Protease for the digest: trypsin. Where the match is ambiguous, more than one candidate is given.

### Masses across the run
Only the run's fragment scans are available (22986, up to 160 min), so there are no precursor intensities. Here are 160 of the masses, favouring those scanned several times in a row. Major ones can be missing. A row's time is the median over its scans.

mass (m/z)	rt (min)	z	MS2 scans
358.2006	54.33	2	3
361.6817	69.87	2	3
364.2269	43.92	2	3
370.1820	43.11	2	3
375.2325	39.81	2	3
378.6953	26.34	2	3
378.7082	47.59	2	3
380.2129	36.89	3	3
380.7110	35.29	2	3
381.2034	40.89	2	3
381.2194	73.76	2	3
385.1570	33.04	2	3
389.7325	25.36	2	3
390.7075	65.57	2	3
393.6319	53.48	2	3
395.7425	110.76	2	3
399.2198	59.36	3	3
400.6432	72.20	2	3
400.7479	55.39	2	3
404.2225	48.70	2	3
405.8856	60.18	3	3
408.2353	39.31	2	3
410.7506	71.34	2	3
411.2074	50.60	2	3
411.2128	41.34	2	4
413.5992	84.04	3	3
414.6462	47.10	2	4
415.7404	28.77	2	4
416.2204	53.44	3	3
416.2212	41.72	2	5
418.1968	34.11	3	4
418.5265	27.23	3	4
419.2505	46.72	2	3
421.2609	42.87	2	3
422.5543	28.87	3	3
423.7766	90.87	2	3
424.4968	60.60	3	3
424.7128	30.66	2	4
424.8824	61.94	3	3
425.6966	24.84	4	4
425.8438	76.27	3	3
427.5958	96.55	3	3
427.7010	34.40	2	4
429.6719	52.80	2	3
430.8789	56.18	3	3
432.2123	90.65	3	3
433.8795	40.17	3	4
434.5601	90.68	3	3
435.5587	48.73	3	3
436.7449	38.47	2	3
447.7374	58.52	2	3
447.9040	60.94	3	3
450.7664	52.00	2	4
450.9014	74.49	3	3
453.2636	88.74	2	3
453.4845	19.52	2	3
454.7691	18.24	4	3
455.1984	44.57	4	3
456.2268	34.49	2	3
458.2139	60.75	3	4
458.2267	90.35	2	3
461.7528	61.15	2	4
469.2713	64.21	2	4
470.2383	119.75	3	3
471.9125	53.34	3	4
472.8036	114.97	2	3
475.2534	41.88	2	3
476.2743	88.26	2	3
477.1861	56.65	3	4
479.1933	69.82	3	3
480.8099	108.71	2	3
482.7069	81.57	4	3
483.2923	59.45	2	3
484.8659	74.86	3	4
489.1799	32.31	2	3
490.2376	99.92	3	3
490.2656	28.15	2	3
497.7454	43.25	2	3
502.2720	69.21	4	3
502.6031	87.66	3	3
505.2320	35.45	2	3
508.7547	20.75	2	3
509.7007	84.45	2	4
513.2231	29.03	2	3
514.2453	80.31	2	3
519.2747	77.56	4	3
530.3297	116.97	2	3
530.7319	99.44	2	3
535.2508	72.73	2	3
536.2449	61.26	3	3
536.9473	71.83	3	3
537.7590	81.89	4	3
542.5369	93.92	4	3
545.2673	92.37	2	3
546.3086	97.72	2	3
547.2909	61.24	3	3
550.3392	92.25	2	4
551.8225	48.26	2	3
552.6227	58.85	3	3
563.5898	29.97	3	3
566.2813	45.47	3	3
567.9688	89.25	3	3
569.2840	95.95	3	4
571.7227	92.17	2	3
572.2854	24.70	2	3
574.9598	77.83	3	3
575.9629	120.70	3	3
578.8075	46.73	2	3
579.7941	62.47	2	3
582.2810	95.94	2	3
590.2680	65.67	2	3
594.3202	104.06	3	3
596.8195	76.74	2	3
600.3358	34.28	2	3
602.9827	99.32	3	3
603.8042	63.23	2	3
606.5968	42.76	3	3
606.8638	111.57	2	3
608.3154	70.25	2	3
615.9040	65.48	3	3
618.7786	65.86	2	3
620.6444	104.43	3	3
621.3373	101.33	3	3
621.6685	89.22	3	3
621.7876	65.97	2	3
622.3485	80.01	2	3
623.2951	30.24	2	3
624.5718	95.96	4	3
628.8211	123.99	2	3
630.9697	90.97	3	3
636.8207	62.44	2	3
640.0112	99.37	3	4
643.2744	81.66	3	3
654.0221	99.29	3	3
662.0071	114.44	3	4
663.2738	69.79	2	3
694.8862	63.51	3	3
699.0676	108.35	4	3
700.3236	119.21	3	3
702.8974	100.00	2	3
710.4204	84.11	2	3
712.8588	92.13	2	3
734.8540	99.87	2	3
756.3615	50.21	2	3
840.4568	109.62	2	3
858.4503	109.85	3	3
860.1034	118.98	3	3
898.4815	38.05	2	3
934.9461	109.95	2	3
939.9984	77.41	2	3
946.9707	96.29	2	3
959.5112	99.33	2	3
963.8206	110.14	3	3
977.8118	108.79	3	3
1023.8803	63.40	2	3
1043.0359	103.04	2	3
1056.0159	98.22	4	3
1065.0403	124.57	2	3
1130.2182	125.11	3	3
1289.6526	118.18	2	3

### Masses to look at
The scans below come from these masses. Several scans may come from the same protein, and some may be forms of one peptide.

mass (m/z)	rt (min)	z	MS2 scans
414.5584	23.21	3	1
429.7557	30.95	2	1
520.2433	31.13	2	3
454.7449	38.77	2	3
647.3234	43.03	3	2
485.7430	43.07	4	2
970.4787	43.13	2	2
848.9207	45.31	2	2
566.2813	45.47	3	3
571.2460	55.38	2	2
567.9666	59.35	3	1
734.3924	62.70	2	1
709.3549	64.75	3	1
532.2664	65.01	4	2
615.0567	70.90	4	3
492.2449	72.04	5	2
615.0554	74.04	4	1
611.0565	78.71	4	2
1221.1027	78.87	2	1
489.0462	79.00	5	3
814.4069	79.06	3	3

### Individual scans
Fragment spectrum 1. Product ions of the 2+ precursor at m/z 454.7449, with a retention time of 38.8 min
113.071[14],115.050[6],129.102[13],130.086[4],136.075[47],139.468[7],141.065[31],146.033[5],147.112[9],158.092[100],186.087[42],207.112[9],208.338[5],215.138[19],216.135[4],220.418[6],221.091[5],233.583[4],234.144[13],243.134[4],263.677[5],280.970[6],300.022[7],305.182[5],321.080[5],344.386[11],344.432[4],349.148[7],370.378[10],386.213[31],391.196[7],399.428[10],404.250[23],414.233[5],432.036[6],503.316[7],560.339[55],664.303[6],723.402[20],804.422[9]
Interpretation: NAYGVVASK 0.99
Source protein: Primer terminal protein (3, P03681, Bacillus phage phi29)
Marked peaks: {"y1": 147.112, "y2": 234.144, "y3": 305.182, "y4": 404.250, "y5": 503.316, "y6": 560.339, "y7": 723.402, "b2": 186.087, "b3": 349.148, "y1-H2O": 129.102, "y1-NH3": 130.086, "y2-H2O": 216.135, "a2": 158.092, "YG internal": 221.091, "AYGV internal": 391.196, "imm. Y": 136.075}

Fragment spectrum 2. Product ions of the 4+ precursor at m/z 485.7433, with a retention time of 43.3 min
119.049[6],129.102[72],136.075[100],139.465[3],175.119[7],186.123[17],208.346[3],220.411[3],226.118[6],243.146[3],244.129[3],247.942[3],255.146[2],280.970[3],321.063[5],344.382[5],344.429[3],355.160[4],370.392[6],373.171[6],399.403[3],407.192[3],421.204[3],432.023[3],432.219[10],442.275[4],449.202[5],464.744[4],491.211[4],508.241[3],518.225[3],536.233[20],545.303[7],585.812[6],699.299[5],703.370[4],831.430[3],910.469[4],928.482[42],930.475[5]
Interpretation: DKEYYAGGKPQGTIEQR 0.99
Source protein: Primer terminal protein (3, P03681, Bacillus phage phi29)
Marked peaks: {"y1": 175.119, "y3": 432.219, "y4": 545.303, "y6": 703.370, "y7": 831.430, "y8": 928.482, "y8 2+": 464.744, "y11 2+": 585.812, "b2": 244.129, "b3": 373.171, "b4": 536.233, "b5": 699.299, "y8-H2O": 910.469, "b2-H2O": 226.118, "b3-H2O": 355.160, "b4-H2O": 518.225, "a4": 508.241, "GK internal": 186.123, "GGK internal": 243.146, "KEY internal": 421.204, "imm. Y": 136.075}

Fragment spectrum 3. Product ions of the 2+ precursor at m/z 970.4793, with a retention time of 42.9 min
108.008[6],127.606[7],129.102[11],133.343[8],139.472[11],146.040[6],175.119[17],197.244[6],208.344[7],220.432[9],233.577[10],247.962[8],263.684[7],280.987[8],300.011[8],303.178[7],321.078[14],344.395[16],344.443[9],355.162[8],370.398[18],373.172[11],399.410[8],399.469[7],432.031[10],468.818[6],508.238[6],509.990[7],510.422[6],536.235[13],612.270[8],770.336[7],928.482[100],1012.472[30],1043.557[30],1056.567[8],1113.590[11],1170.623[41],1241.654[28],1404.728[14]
Same neutral mass as scan 2, in a different charge state and at about the same time. The peaks in common include that scan's b3, b4, y1 and y8.
Interpretation: DKEYYAGGKPQGTIEQR 0.99
Source protein: Primer terminal protein (3, P03681, Bacillus phage phi29)
Marked peaks: {"y1": 175.119, "y2": 303.178, "y8": 928.482, "y10": 1113.590, "y11": 1170.623, "y12": 1241.654, "y13": 1404.728, "b3": 373.172, "b4": 536.235, "b6": 770.336, "b9": 1012.472, "b3-H2O": 355.162, "a4": 508.238}

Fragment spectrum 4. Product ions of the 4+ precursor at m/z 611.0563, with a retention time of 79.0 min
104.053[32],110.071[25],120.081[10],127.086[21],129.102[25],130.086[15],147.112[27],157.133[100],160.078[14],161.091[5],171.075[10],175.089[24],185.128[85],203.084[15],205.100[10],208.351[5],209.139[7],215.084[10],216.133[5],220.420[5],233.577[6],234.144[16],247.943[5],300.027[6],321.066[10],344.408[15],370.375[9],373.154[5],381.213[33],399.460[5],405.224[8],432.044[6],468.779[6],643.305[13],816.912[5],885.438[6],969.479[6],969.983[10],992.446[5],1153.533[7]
Interpretation: IAMTSPAHVTGINRPHDFDFSK 0.90
Source protein: Primer terminal protein (3, P03681, Bacillus phage phi29)
Marked peaks: {"y1": 147.112, "y2": 234.144, "y3": 381.213, "y5": 643.305, "y8": 992.446, "y14 2+": 816.912, "y15 2+": 885.438, "y17 2+": 969.479, "b2": 185.128, "y1-H2O": 129.102, "y1-NH3": 130.086, "y2-H2O": 216.133, "a2": 157.133, "AM-CO internal": 175.089, "AM internal": 203.084, "PAHV internal": 405.224, "imm. M": 104.053, "imm. H": 110.071, "imm. F": 120.081, "y17 2+ isotope": 969.983}

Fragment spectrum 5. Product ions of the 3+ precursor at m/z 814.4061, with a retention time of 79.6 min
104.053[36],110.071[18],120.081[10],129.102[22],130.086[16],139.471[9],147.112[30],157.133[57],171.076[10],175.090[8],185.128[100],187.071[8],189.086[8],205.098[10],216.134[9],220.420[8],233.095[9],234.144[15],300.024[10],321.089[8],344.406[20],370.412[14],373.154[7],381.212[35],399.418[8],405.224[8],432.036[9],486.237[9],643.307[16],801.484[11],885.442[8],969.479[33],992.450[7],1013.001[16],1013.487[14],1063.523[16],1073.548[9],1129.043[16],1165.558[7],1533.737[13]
Same neutral mass as scan 4, at another charge. Recurring here: that scan's b2, y1, y2, y3, y5, y8, y15 2+ and y17 2+.
Interpretation: IAMTSPAHVTGINRPHDFDFSK 0.99
Source protein: Primer terminal protein (3, P03681, Bacillus phage phi29)
Marked peaks: {"y1": 147.112, "y2": 234.144, "y3": 381.212, "y5": 643.307, "y8": 992.450, "y13": 1533.737, "y15 2+": 885.442, "y17 2+": 969.479, "y18 2+": 1013.001, "y19 2+": 1063.523, "y20 2+": 1129.043, "b2": 185.128, "y1-H2O": 129.102, "y1-NH3": 130.086, "y2-H2O": 216.134, "b5-H2O": 486.237, "a2": 157.133, "TS-H2O internal": 171.076, "TS internal": 189.086, "MT-CO internal": 205.098, "MT internal": 233.095, "PAHV internal": 405.224, "imm. M": 104.053, "imm. H": 110.071, "imm. F": 120.081}

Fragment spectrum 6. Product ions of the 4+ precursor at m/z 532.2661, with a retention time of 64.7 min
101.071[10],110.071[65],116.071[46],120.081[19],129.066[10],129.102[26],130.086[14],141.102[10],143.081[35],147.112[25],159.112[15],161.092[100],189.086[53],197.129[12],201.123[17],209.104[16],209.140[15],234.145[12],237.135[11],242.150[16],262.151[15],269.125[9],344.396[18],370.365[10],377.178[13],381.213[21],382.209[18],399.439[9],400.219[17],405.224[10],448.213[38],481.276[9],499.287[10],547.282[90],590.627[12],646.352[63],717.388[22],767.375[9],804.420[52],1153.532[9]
Relative to scan 4, the neutral mass is about 315.16 Da lighter. Recurring here: scan 4's y1, y2 and y3.
Interpretation: TSPAHVTGINRPHDFDFSK 0.90
Source protein: Primer terminal protein (3, P03681, Bacillus phage phi29)
Marked peaks: {"y1": 147.112, "y2": 234.145, "y3": 381.213, "y13 2+": 767.375, "y15 3+": 590.627, "b2": 189.086, "y1-H2O": 129.102, "y1-NH3": 130.086, "a2": 161.092, "PAHV internal": 405.224, "imm. H": 110.071, "imm. F": 120.081}

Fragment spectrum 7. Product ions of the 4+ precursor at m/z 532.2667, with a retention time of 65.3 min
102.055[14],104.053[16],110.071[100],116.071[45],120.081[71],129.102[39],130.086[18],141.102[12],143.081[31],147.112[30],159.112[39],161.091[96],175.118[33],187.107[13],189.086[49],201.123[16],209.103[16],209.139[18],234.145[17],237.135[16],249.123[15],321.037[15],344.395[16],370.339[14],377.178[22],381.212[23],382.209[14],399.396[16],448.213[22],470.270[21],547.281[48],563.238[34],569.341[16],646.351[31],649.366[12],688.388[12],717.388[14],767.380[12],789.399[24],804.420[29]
Same precursor as scan 6. Shared peaks include that scan's b2, y1, y2, y3 and y13 2+.
Interpretation: TSPAHVTGINRPHDFDFSK 0.90
Source protein: Primer terminal protein (3, P03681, Bacillus phage phi29)
Marked peaks: {"y1": 147.112, "y2": 234.145, "y3": 381.212, "y13 2+": 767.380, "b2": 189.086, "y1-H2O": 129.102, "y1-NH3": 130.086, "a2": 161.091, "imm. H": 110.071, "imm. F": 120.081}

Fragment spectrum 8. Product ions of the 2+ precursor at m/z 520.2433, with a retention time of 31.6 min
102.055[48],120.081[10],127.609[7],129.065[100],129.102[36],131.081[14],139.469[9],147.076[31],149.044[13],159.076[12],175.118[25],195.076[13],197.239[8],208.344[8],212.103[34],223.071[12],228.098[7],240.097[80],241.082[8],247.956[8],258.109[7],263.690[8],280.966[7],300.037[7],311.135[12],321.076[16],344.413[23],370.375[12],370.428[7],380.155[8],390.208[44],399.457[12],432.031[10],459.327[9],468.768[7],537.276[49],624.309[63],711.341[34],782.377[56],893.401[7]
Interpretation: EQASSFTNR 0.99
Source protein: Primer terminal protein (3, P03681, Bacillus phage phi29)
Marked peaks: {"y1": 175.118, "y3": 390.208, "y4": 537.276, "y5": 624.309, "y6": 711.341, "y7": 782.377, "b2": 258.109, "y8-NH3": 893.401, "b2-H2O": 240.097, "b2-NH3": 241.082, "b3-H2O": 311.135, "a1": 102.055, "AS-CO internal": 131.081, "AS internal": 159.076, "imm. F": 120.081}

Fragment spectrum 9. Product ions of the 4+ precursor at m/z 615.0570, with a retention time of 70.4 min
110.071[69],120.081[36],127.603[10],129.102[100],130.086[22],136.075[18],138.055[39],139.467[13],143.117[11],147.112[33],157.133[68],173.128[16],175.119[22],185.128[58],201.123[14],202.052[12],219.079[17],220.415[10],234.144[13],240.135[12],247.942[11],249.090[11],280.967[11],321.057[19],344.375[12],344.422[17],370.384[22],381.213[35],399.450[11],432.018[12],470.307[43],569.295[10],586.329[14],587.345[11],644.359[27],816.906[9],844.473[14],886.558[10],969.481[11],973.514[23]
Relative to scan 5, this peptide measures about 16.00 Da heavier. Recurring here: that scan's b2, y1, y2, y3 and y17 2+.
Interpretation: IAM[Oxidation]TSPAHVTGINRPHDFDFSK 0.90
Source protein: Primer terminal protein (3, P03681, Bacillus phage phi29)
Marked peaks: {"y1": 147.112, "y2": 234.144, "y3": 381.213, "y14 2+": 816.906, "y17 2+": 969.481, "b2": 185.128, "y1-H2O": 129.102, "y1-NH3": 130.086, "a2": 157.133, "imm. H": 110.071, "imm. F": 120.081}

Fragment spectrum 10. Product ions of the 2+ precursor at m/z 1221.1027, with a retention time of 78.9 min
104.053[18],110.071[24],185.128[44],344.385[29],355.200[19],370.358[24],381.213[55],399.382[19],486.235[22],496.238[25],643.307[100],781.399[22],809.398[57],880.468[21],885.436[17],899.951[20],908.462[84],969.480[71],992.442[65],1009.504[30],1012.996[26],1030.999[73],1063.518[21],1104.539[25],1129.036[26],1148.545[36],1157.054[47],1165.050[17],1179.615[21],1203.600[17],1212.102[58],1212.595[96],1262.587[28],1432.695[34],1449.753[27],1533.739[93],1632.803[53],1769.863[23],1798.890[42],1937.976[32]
The same neutral mass as scan 4, at another charge and at about the same time. Shared peaks include that scan's b2, y3, y5, y8, y15 2+ and y17 2+.
Interpretation: IAMTSPAHVTGINRPHDFDFSK 0.99
Source protein: Primer terminal protein (3, P03681, Bacillus phage phi29)
Marked peaks: {"y3": 381.213, "y4": 496.238, "y5": 643.307, "y8": 992.442, "y9": 1148.545, "y10": 1262.587, "y12": 1432.695, "y13": 1533.739, "y14": 1632.803, "y15": 1769.863, "y15 2+": 885.436, "y17 2+": 969.480, "y18 2+": 1012.996, "y19 2+": 1063.518, "y20 2+": 1129.036, "b2": 185.128, "b8": 809.398, "b9": 908.462, "b10": 1009.504, "b12": 1179.615, "b14": 1449.753, "b17": 1798.890, "b17 2+": 899.951, "b19 2+": 1030.999, "b20 2+": 1104.539, "b5-H2O": 486.235, "a8": 781.399, "a9": 880.468, "p-H2O 2+": 1212.102, "p-NH3 2+": 1212.595, "imm. M": 104.053, "imm. H": 110.071}

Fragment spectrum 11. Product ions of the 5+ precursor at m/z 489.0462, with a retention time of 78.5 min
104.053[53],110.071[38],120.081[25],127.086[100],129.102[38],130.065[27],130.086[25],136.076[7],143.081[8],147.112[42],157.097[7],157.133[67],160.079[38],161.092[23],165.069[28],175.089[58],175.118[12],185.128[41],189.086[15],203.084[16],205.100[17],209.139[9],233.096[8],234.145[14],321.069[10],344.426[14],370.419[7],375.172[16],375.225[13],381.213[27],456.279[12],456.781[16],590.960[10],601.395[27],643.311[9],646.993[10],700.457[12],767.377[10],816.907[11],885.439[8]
Same neutral mass as scan 4, at another charge and at about the same time. The peaks in common include scan 4's b2, y1, y2, y3, y5, y14 2+ and y15 2+.
Interpretation: IAMTSPAHVTGINRPHDFDFSK 0.90
Source protein: Primer terminal protein (3, P03681, Bacillus phage phi29)
Marked peaks: {"y1": 147.112, "y2": 234.145, "y3": 381.213, "y5": 643.311, "y13 2+": 767.377, "y14 2+": 816.907, "y15 2+": 885.439, "b2": 185.128, "y1-H2O": 129.102, "y1-NH3": 130.086, "a2": 157.133, "imm. M": 104.053, "imm. H": 110.071, "imm. F": 120.081}
Probable second peptide in the scan: M[Oxidation]QVILLDK, 2+, precursor 488.28. Ions: b3 375.172, y3 375.225, y5 601.395, y6 700.457

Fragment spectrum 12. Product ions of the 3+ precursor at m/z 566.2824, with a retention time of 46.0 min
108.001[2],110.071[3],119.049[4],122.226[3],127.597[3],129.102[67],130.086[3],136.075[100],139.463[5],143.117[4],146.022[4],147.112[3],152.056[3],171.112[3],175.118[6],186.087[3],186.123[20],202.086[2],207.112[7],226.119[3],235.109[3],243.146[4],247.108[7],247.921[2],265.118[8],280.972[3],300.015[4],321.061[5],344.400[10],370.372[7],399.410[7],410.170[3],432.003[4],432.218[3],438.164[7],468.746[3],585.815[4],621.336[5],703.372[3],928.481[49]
Relative to scan 2, this peptide measures about 243.12 Da lighter. Shared peaks include scan 2's y1, y3, y6, y8 and y11 2+.
Interpretation: EYYAGGKPQGTIEQR 0.90
Source protein: Primer terminal protein (3, P03681, Bacillus phage phi29)
Marked peaks: {"y1": 175.118, "y3": 432.218, "y6": 703.372, "y8": 928.481, "y11 2+": 585.815, "y12 2+": 621.336, "b3-H2O": 438.164, "a2": 265.118, "QG internal": 186.087, "GK internal": 186.123, "YA-CO internal": 207.112, "PQ internal": 226.119, "YA internal": 235.109, "GGK internal": 243.146, "imm. Y": 136.075}

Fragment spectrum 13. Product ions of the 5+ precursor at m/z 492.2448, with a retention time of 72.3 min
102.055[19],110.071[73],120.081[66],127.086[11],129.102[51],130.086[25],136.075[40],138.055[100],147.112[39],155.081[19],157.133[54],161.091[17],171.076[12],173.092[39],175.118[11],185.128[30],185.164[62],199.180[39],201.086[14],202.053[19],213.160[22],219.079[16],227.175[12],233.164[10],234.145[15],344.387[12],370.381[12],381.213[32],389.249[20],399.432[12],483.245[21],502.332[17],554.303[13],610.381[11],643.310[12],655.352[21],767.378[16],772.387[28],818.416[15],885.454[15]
The same neutral mass as scan 9, at another charge, but 2 min later. Recurring here: that scan's b2, y1, y2 and y3.
Interpretation: IAM[Oxidation]TSPAHVTGINRPHDFDFSK 0.90
Source protein: Primer terminal protein (3, P03681, Bacillus phage phi29)
Marked peaks: {"y1": 147.112, "y2": 234.145, "y3": 381.213, "y5": 643.310, "y13 2+": 767.378, "b2": 185.128, "y1-H2O": 129.102, "y1-NH3": 130.086, "a2": 157.133, "imm. H": 110.071, "imm. F": 120.081}

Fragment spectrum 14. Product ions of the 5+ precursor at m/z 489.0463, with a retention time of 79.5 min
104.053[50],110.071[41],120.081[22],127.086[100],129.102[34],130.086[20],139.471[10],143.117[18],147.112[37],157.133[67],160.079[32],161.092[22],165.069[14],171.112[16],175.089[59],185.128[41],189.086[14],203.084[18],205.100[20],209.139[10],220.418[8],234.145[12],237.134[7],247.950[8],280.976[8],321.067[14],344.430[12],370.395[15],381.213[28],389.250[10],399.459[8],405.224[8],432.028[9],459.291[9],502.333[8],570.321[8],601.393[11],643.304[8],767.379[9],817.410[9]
The same precursor as scan 11. The peaks in common include that scan's b2, y1, y2, y3, y5 and y13 2+.
Interpretation: IAMTSPAHVTGINRPHDFDFSK 0.90
Source protein: Primer terminal protein (3, P03681, Bacillus phage phi29)
Marked peaks: {"y1": 147.112, "y2": 234.145, "y3": 381.213, "y5": 643.304, "y13 2+": 767.379, "b2": 185.128, "y1-H2O": 129.102, "y1-NH3": 130.086, "a2": 157.133, "PAHV internal": 405.224, "imm. M": 104.053, "imm. H": 110.071, "imm. F": 120.081}

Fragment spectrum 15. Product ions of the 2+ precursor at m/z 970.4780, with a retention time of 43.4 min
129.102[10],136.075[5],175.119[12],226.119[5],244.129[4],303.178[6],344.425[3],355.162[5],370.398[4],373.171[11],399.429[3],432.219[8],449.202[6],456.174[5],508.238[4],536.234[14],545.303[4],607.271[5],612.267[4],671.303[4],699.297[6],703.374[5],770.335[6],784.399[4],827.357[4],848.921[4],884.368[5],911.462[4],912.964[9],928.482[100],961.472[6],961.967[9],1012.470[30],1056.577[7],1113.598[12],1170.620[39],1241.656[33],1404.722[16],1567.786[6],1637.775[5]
The same precursor as scan 3. Shared peaks include scan 3's b9, y1, y2, y8, y10, y11, y12 and y13.
Interpretation: DKEYYAGGKPQGTIEQR 0.99
Source protein: Primer terminal protein (3, P03681, Bacillus phage phi29)
Marked peaks: {"y1": 175.119, "y2": 303.178, "y3": 432.219, "y4": 545.303, "y6": 703.374, "y8": 928.482, "y9": 1056.577, "y10": 1113.598, "y11": 1170.620, "y12": 1241.656, "y13": 1404.722, "y14": 1567.786, "y14 2+": 784.399, "y15 2+": 848.921, "y16 2+": 912.964, "b2": 244.129, "b3": 373.171, "b4": 536.234, "b5": 699.297, "b6": 770.335, "b7": 827.357, "b9": 1012.470, "b15": 1637.775, "y8-NH3": 911.462, "b2-H2O": 226.119, "b3-H2O": 355.162, "a4": 508.238, "a5": 671.303, "p-H2O 2+": 961.472, "p-NH3 2+": 961.967, "EYY internal": 456.174, "imm. Y": 136.075}

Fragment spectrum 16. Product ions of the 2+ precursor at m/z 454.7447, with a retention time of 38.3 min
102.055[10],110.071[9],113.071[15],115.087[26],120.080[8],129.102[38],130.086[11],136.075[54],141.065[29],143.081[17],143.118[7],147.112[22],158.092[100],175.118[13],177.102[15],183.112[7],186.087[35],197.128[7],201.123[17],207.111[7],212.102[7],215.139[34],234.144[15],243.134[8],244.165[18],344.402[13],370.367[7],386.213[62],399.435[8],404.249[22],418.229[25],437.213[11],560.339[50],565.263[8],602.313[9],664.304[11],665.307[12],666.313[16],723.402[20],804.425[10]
The same precursor as scan 1. Recurring here: that scan's b2, y1, y2, y4, y6 and y7.
Interpretation: NAYGVVASK 0.99
Source protein: Primer terminal protein (3, P03681, Bacillus phage phi29)
Marked peaks: {"y1": 147.112, "y2": 234.144, "y4": 404.249, "y6": 560.339, "y7": 723.402, "b2": 186.087, "y1-H2O": 129.102, "y1-NH3": 130.086, "a2": 158.092, "imm. Y": 136.075}

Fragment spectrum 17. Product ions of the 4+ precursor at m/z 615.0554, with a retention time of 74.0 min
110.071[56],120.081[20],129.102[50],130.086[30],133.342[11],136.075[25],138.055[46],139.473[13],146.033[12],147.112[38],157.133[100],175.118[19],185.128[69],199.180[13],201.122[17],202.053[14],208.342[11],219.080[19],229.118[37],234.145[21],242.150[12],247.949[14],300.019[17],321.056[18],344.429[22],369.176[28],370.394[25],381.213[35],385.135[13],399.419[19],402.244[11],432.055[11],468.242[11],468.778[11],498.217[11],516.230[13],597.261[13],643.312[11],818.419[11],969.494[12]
The same neutral mass as scan 13, at another charge, but 2 min later. Shared peaks include scan 13's b2, y1, y2, y3 and y5.
Interpretation: IAM[Oxidation]TSPAHVTGINRPHDFDFSK 0.90
Source protein: Primer terminal protein (3, P03681, Bacillus phage phi29)
Marked peaks: {"y1": 147.112, "y2": 234.145, "y3": 381.213, "y5": 643.312, "y17 2+": 969.494, "b2": 185.128, "y1-H2O": 129.102, "y1-NH3": 130.086, "a2": 157.133, "VT internal": 201.122, "AM[Oxidation] internal": 219.080, "imm. H": 110.071, "imm. F": 120.081}

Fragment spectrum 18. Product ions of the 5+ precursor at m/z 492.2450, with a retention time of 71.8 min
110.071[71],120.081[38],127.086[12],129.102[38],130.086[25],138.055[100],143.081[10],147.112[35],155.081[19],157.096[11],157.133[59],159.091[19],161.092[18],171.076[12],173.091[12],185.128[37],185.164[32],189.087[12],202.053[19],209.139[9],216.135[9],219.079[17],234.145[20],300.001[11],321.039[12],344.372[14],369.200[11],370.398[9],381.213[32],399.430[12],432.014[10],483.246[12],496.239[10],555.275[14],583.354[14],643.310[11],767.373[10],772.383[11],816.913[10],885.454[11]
The same precursor as scan 13. Recurring here: scan 13's b2, y1, y2, y3, y5 and y13 2+.
Interpretation: IAM[Oxidation]TSPAHVTGINRPHDFDFSK 0.90
Source protein: Primer terminal protein (3, P03681, Bacillus phage phi29)
Marked peaks: {"y1": 147.112, "y2": 234.145, "y3": 381.213, "y4": 496.239, "y5": 643.310, "y13 2+": 767.373, "y14 2+": 816.913, "y15 2+": 885.454, "b2": 185.128, "y1-H2O": 129.102, "y1-NH3": 130.086, "y2-H2O": 216.135, "a2": 157.133, "TS-CO internal": 161.092, "TS-H2O internal": 171.076, "TS internal": 189.087, "AM[Oxidation] internal": 219.079, "imm. H": 110.071, "imm. F": 120.081}

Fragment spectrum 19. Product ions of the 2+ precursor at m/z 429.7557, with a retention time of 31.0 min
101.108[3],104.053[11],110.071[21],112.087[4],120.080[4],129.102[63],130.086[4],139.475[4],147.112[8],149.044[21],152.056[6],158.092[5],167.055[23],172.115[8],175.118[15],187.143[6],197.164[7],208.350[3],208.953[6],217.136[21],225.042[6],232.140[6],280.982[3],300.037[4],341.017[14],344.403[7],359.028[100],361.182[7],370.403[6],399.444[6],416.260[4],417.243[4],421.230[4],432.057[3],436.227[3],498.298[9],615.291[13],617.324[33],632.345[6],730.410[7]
Interpretation: KIAEIER 0.75
Source protein: Primer terminal protein (3, P03681, Bacillus phage phi29), if the peptide is right
Marked peaks: {"y1": 175.118, "y3": 417.243, "y5": 617.324, "y6": 730.410, "y1-NH3": 158.092, "a1": 101.108, "imm. R-NH3": 112.087}

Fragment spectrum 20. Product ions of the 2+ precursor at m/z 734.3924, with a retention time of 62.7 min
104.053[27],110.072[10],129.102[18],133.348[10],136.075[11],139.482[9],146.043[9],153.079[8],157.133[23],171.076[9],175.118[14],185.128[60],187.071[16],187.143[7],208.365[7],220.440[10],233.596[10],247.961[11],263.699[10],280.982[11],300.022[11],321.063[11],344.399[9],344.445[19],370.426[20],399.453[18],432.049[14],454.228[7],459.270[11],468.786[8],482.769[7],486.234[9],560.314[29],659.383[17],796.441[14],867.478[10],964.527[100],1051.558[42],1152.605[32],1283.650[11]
Against scan 10, the neutral mass is about 973.42 Da lighter. The peaks in common include that scan's b2. Moved by the same mass: that scan's y9 to 175.118 (y1 here), y12 to 459.270 (y4 here), y13 to 560.314 (y5 here), y14 to 659.383 (y6 here), y15 to 796.441 (y7 here).
Interpretation: IAMTSPAHVTGINR 0.99
Source protein: Primer terminal protein (3, P03681, Bacillus phage phi29)
Marked peaks: {"y1": 175.118, "y4": 459.270, "y5": 560.314, "y6": 659.383, "y7": 796.441, "y8": 867.478, "y9": 964.527, "y9 2+": 482.769, "y10": 1051.558, "y11": 1152.605, "y12": 1283.650, "b2": 185.128, "b5-H2O": 486.234, "a2": 157.133, "imm. M": 104.053, "imm. H": 110.072}

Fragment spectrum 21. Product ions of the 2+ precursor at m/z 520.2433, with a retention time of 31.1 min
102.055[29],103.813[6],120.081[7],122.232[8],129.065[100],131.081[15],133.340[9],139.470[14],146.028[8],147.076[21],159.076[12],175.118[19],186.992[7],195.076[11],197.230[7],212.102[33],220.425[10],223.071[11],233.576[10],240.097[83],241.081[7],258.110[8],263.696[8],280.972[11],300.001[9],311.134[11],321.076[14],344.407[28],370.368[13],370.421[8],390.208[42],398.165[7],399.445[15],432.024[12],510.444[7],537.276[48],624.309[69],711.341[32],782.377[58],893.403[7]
The same precursor as scan 8. Shared peaks include that scan's b2, y1, y3, y4, y5, y6 and y7.
Interpretation: EQASSFTNR 0.99
Source protein: Primer terminal protein (3, P03681, Bacillus phage phi29)
Marked peaks: {"y1": 175.118, "y3": 390.208, "y4": 537.276, "y5": 624.309, "y6": 711.341, "y7": 782.377, "b2": 258.110, "y8-NH3": 893.403, "b2-H2O": 240.097, "b2-NH3": 241.081, "b3-H2O": 311.134, "b4-H2O": 398.165, "a1": 102.055, "AS-CO internal": 131.081, "AS internal": 159.076, "imm. F": 120.081}

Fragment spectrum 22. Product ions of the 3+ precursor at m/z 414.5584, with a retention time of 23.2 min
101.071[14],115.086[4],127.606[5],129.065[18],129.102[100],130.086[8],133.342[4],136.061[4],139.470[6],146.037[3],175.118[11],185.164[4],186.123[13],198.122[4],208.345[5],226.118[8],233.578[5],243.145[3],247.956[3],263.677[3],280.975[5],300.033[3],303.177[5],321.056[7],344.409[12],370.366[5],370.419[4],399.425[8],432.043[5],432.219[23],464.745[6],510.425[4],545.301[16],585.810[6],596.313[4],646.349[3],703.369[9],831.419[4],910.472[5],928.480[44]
Relative to scan 12, this peptide measures about 455.17 Da lighter. Shared peaks include that scan's y1, y3, y6, y8 and y11 2+.
Interpretation: AGGKPQGTIEQR 0.99
Source protein: Primer terminal protein (3, P03681, Bacillus phage phi29)
Marked peaks: {"y1": 175.118, "y2": 303.177, "y3": 432.219, "y4": 545.301, "y5": 646.349, "y6": 703.369, "y7": 831.419, "y8": 928.480, "y8 2+": 464.745, "y11 2+": 585.810, "b2": 129.065, "b7": 596.313, "y8-H2O": 910.472, "a2": 101.071, "GK internal": 186.123, "PQ-CO internal": 198.122, "PQ internal": 226.118, "GGK internal": 243.145}

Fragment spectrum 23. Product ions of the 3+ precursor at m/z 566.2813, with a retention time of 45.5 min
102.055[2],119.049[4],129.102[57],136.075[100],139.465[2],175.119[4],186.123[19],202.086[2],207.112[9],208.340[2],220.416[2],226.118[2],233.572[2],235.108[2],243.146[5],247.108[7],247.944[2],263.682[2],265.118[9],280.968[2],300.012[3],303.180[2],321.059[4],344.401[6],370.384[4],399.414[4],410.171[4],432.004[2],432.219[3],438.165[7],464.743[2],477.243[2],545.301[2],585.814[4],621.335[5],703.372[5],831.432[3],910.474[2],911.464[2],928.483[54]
Same precursor as scan 12. Recurring here: that scan's y1, y3, y6, y8, y11 2+ and y12 2+.
Interpretation: EYYAGGKPQGTIEQR 0.99
Source protein: Primer terminal protein (3, P03681, Bacillus phage phi29)
Marked peaks: {"y1": 175.119, "y2": 303.180, "y3": 432.219, "y4": 545.301, "y6": 703.372, "y7": 831.432, "y8": 928.483, "y8 2+": 464.743, "y11 2+": 585.814, "y12 2+": 621.335, "y8-H2O": 910.474, "y8-NH3": 911.464, "b3-H2O": 438.165, "a1": 102.055, "a2": 265.118, "GK internal": 186.123, "YA-CO internal": 207.112, "PQ internal": 226.118, "YA internal": 235.108, "GGK internal": 243.146, "imm. Y": 136.075}

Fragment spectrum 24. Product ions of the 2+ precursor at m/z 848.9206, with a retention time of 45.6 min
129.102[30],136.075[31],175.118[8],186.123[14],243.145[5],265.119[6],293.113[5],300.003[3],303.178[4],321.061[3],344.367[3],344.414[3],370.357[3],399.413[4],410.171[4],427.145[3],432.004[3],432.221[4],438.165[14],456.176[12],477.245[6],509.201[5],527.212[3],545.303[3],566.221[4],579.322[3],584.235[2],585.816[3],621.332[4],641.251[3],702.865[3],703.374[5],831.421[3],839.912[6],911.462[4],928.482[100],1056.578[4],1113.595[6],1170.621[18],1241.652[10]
The same neutral mass as scan 12, in a different charge state and at about the same time. The peaks in common include that scan's y1, y3, y6, y8, y11 2+ and y12 2+.
Interpretation: EYYAGGKPQGTIEQR 0.99
Source protein: Primer terminal protein (3, P03681, Bacillus phage phi29)
Marked peaks: {"y1": 175.118, "y2": 303.178, "y3": 432.221, "y4": 545.303, "y6": 703.374, "y8": 928.482, "y9": 1056.578, "y10": 1113.595, "y11": 1170.621, "y11 2+": 585.816, "y12": 1241.652, "y12 2+": 621.332, "y13 2+": 702.865, "b2": 293.113, "b3": 456.176, "b4": 527.212, "b5": 584.235, "b6": 641.251, "y8-NH3": 911.462, "b3-H2O": 438.165, "b4-H2O": 509.201, "b5-H2O": 566.221, "a2": 265.119, "p-H2O 2+": 839.912, "GK internal": 186.123, "GGK internal": 243.145, "imm. Y": 136.075}

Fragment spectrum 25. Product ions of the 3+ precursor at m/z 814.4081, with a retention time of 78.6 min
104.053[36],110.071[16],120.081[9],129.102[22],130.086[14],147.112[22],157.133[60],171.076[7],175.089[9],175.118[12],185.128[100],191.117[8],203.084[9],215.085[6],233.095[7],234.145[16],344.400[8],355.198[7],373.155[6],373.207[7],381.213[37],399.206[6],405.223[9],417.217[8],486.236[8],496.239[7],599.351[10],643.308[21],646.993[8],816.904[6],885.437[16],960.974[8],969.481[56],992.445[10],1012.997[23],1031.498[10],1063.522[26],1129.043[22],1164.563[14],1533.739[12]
Same precursor as scan 5. The peaks in common include scan 5's y5, y8, y13, y15 2+, y17 2+, y18 2+, y19 2+ and y20 2+.
Interpretation: IAMTSPAHVTGINRPHDFDFSK 0.99
Source protein: Primer terminal protein (3, P03681, Bacillus phage phi29)
Marked peaks: {"y1": 147.112, "y2": 234.145, "y3": 381.213, "y4": 496.239, "y5": 643.308, "y8": 992.445, "y13": 1533.739, "y14 2+": 816.904, "y15 2+": 885.437, "y17 2+": 969.481, "y18 2+": 1012.997, "y19 2+": 1063.522, "y20 2+": 1129.043, "y21 2+": 1164.563, "b2": 185.128, "b4": 417.217, "y1-H2O": 129.102, "y1-NH3": 130.086, "y17-NH3 2+": 960.974, "b4-H2O": 399.206, "b5-H2O": 486.236, "a2": 157.133, "AM-CO internal": 175.089, "AM internal": 203.084, "MT-H2O internal": 215.085, "MT internal": 233.095, "PAHV internal": 405.223, "imm. M": 104.053, "imm. H": 110.071, "imm. F": 120.081}

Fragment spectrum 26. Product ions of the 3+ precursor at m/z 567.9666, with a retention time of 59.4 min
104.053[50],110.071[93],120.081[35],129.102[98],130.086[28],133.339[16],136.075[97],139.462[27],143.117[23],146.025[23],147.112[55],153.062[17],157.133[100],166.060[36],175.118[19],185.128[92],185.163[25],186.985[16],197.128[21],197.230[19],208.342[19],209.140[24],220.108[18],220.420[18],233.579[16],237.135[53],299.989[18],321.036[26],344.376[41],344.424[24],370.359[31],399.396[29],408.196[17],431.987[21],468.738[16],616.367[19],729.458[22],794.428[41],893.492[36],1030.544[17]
Compared with scan 20, this peptide measures about 234.11 Da heavier. Shared peaks include scan 20's b2. Shifted by that mass: scan 20's y5 to 794.428 (y7 here), y6 to 893.492 (y8 here), y7 to 1030.544 (y9 here).
Interpretation: IAMTSPAHVTGINRPH 0.65
Source protein: Primer terminal protein (3, P03681, Bacillus phage phi29), if the peptide is right
Marked peaks: {"y7": 794.428, "y8": 893.492, "y9": 1030.544, "b2": 185.128, "a2": 157.133, "imm. M": 104.053, "imm. H": 110.071}

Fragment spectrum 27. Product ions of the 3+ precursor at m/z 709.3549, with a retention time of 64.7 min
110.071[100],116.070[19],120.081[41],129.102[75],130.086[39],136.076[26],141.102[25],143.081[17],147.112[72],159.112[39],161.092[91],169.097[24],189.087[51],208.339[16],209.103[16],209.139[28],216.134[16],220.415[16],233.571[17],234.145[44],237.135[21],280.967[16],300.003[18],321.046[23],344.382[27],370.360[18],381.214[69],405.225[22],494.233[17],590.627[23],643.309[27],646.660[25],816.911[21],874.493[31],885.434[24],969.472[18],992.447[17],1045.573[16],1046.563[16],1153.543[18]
Same neutral mass as scan 7, in a different charge state. The peaks in common include scan 7's b2, y1, y2 and y3.
Interpretation: TSPAHVTGINRPHDFDFSK 0.90
Source protein: Primer terminal protein (3, P03681, Bacillus phage phi29)
Marked peaks: {"y1": 147.112, "y2": 234.145, "y3": 381.214, "y5": 643.309, "y8": 992.447, "y14 2+": 816.911, "y15 2+": 885.434, "y17 3+": 646.660, "b2": 189.087, "b5": 494.233, "y1-H2O": 129.102, "y1-NH3": 130.086, "y2-H2O": 216.134, "a2": 161.092, "PA-CO internal": 141.102, "PA internal": 169.097, "AH internal": 209.103, "HV-CO internal": 209.139, "HV internal": 237.135, "PAHV internal": 405.225, "imm. H": 110.071, "imm. F": 120.081}

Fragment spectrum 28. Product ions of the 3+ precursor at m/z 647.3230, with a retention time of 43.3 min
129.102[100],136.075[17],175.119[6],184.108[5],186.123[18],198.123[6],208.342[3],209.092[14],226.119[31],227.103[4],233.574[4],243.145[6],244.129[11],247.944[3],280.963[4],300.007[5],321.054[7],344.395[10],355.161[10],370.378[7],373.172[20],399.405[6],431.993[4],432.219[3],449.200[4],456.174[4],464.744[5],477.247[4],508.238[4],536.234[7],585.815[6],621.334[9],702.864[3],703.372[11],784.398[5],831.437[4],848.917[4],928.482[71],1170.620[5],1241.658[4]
Same neutral mass as scan 2, at another charge and at about the same time. Shared peaks include scan 2's b4, y1, y3, y6, y7, y8, y8 2+ and y11 2+.
Interpretation: DKEYYAGGKPQGTIEQR 0.99
Source protein: Primer terminal protein (3, P03681, Bacillus phage phi29)
Marked peaks: {"y1": 175.119, "y3": 432.219, "y6": 703.372, "y7": 831.437, "y8": 928.482, "y8 2+": 464.744, "y11": 1170.620, "y11 2+": 585.815, "y12": 1241.658, "y12 2+": 621.334, "y13 2+": 702.864, "y14 2+": 784.398, "y15 2+": 848.917, "b2": 244.129, "b3": 373.172, "b4": 536.234, "b2-H2O": 226.119, "b2-NH3": 227.103, "b3-H2O": 355.161, "a4": 508.238, "GK internal": 186.123, "GGK internal": 243.145, "EYY internal": 456.174, "imm. Y": 136.075}

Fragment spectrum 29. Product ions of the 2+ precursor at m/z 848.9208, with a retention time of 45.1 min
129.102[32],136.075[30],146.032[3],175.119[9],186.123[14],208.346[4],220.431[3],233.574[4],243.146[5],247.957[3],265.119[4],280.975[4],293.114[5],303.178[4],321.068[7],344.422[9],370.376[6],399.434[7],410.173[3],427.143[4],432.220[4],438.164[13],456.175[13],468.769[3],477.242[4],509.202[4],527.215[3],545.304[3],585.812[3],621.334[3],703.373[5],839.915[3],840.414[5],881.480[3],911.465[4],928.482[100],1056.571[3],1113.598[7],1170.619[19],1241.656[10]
The same precursor as scan 24. The peaks in common include scan 24's y6, y8, y9, y10, y11, y11 2+, y12 and y12 2+.
Interpretation: EYYAGGKPQGTIEQR 0.99
Source protein: Primer terminal protein (3, P03681, Bacillus phage phi29)
Marked peaks: {"y1": 175.119, "y2": 303.178, "y3": 432.220, "y4": 545.304, "y6": 703.373, "y8": 928.482, "y9": 1056.571, "y10": 1113.598, "y11": 1170.619, "y11 2+": 585.812, "y12": 1241.656, "y12 2+": 621.334, "b2": 293.114, "b3": 456.175, "b4": 527.215, "y8-NH3": 911.465, "b3-H2O": 438.164, "b4-H2O": 509.202, "a2": 265.119, "p-H2O 2+": 839.915, "p-NH3 2+": 840.414, "GK internal": 186.123, "GGK internal": 243.146, "imm. Y": 136.075}

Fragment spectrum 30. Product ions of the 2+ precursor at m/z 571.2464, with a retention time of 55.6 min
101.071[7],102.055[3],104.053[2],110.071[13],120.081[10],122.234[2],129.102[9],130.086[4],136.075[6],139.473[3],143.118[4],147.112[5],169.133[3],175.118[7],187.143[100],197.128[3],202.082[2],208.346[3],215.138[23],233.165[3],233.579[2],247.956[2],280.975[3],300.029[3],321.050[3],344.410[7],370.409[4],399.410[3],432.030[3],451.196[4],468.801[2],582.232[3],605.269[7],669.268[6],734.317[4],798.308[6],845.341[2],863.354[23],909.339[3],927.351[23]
Interpretation: TLEESMEM[Oxidation]R 0.90; or TLEESM[Oxidation]EMR 0.05
The site of the modification is ambiguous.
Source protein: Primer terminal protein (3, P03681, Bacillus phage phi29)
Marked peaks, taking the likeliest candidate: {"y1": 175.118, "y3": 451.196, "y4": 582.232, "y5": 669.268, "y6": 798.308, "y7": 927.351, "b2": 215.138, "y5-CH4SO": 605.269, "y7-CH4SO": 863.354, "y7-H2O": 909.339, "b2-H2O": 197.128, "a2": 187.143, "imm. E": 102.055, "imm. M": 104.053}

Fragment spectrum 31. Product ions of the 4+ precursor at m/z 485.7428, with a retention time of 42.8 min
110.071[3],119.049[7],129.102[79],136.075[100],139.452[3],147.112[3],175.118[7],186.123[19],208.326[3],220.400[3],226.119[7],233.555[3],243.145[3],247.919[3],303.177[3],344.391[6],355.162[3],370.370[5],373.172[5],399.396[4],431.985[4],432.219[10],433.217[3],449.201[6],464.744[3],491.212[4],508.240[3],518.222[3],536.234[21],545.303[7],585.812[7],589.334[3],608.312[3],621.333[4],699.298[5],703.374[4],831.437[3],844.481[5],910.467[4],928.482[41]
Same neutral mass as scan 15, at another charge. The peaks in common include that scan's b4, b5, y1, y2, y3, y4, y6 and y8.
Interpretation: DKEYYAGGKPQGTIEQR 0.99
Source protein: Primer terminal protein (3, P03681, Bacillus phage phi29)
Marked peaks: {"y1": 175.118, "y2": 303.177, "y3": 432.219, "y4": 545.303, "y6": 703.374, "y7": 831.437, "y8": 928.482, "y8 2+": 464.744, "y11 2+": 585.812, "y12 2+": 621.333, "b3": 373.172, "b4": 536.234, "b5": 699.298, "y8-H2O": 910.467, "b2-H2O": 226.119, "b3-H2O": 355.162, "b4-H2O": 518.222, "a4": 508.240, "GK internal": 186.123, "GGK internal": 243.145, "imm. Y": 136.075}

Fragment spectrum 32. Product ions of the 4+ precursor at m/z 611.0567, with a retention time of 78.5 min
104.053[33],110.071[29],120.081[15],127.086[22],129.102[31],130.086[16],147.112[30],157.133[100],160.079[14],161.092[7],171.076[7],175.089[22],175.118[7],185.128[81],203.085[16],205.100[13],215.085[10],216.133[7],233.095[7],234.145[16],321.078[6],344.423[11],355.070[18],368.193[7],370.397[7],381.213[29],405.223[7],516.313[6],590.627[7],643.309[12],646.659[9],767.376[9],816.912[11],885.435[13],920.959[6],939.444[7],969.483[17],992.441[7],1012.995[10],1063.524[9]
The same neutral mass as scan 5, at another charge. Shared peaks include scan 5's y2, y3, y5, y8, y15 2+, y17 2+, y18 2+ and y19 2+.
Interpretation: IAMTSPAHVTGINRPHDFDFSK 0.99
Source protein: Primer terminal protein (3, P03681, Bacillus phage phi29)
Marked peaks: {"y1": 147.112, "y2": 234.145, "y3": 381.213, "y5": 643.309, "y8": 992.441, "y13 2+": 767.376, "y14 2+": 816.912, "y15 2+": 885.435, "y15 3+": 590.627, "y16 2+": 920.959, "y17 2+": 969.483, "y17 3+": 646.659, "y18 2+": 1012.995, "y19 2+": 1063.524, "b2": 185.128, "y1-H2O": 129.102, "y1-NH3": 130.086, "y2-H2O": 216.133, "a2": 157.133, "AM-CO internal": 175.089, "AM internal": 203.085, "MT-CO internal": 205.100, "MT-H2O internal": 215.085, "MT internal": 233.095, "PAHV internal": 405.223, "imm. M": 104.053, "imm. H": 110.071, "imm. F": 120.081}

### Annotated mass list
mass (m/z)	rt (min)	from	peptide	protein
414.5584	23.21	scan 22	AGGKPQGTIEQR	Primer terminal protein (P03681)
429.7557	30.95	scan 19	KIAEIER (uncertain)	Primer terminal protein (P03681), if the peptide is right
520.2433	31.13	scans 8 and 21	EQASSFTNR	Primer terminal protein (P03681)
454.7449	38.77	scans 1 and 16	NAYGVVASK	Primer terminal protein (P03681)
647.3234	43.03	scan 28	DKEYYAGGKPQGTIEQR	Primer terminal protein (P03681)
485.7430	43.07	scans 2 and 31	DKEYYAGGKPQGTIEQR	Primer terminal protein (P03681)
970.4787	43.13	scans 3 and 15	DKEYYAGGKPQGTIEQR	Primer terminal protein (P03681)
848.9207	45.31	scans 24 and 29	EYYAGGKPQGTIEQR	Primer terminal protein (P03681)
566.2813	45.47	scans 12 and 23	EYYAGGKPQGTIEQR	Primer terminal protein (P03681)
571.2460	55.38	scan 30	TLEESMEM[Oxidation]R (site uncertain)	Primer terminal protein (P03681)
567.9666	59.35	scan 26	IAMTSPAHVTGINRPH (uncertain)	Primer terminal protein (P03681), if the peptide is right
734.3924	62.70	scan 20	IAMTSPAHVTGINR	Primer terminal protein (P03681)
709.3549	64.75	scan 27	TSPAHVTGINRPHDFDFSK	Primer terminal protein (P03681)
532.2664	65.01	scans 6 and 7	TSPAHVTGINRPHDFDFSK	Primer terminal protein (P03681)
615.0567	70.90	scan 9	IAM[Oxidation]TSPAHVTGINRPHDFDFSK	Primer terminal protein (P03681)
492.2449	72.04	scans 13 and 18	IAM[Oxidation]TSPAHVTGINRPHDFDFSK	Primer terminal protein (P03681)
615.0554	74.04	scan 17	IAM[Oxidation]TSPAHVTGINRPHDFDFSK	Primer terminal protein (P03681)
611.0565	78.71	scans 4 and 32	IAMTSPAHVTGINRPHDFDFSK	Primer terminal protein (P03681)
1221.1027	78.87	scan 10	IAMTSPAHVTGINRPHDFDFSK	Primer terminal protein (P03681)
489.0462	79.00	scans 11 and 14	IAMTSPAHVTGINRPHDFDFSK	Primer terminal protein (P03681)
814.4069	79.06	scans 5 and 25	IAMTSPAHVTGINRPHDFDFSK	Primer terminal protein (P03681)

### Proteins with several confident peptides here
- Scans 1, 2, 3, 4, 5, 6, 7, 8, 9, 10, 11, 12, 13, 14, 15, 16, 17, 18, 20, 21, 22, 23, 24, 25, 27, 28, 29, 30, 31 and 32: 9 peptides of Primer terminal protein (3, P03681, Bacillus phage phi29). These scans cover residues 62-70, 80-88, 114-152 and 161-169 of its 266 residues. Scans 19 and 26 may belong here too.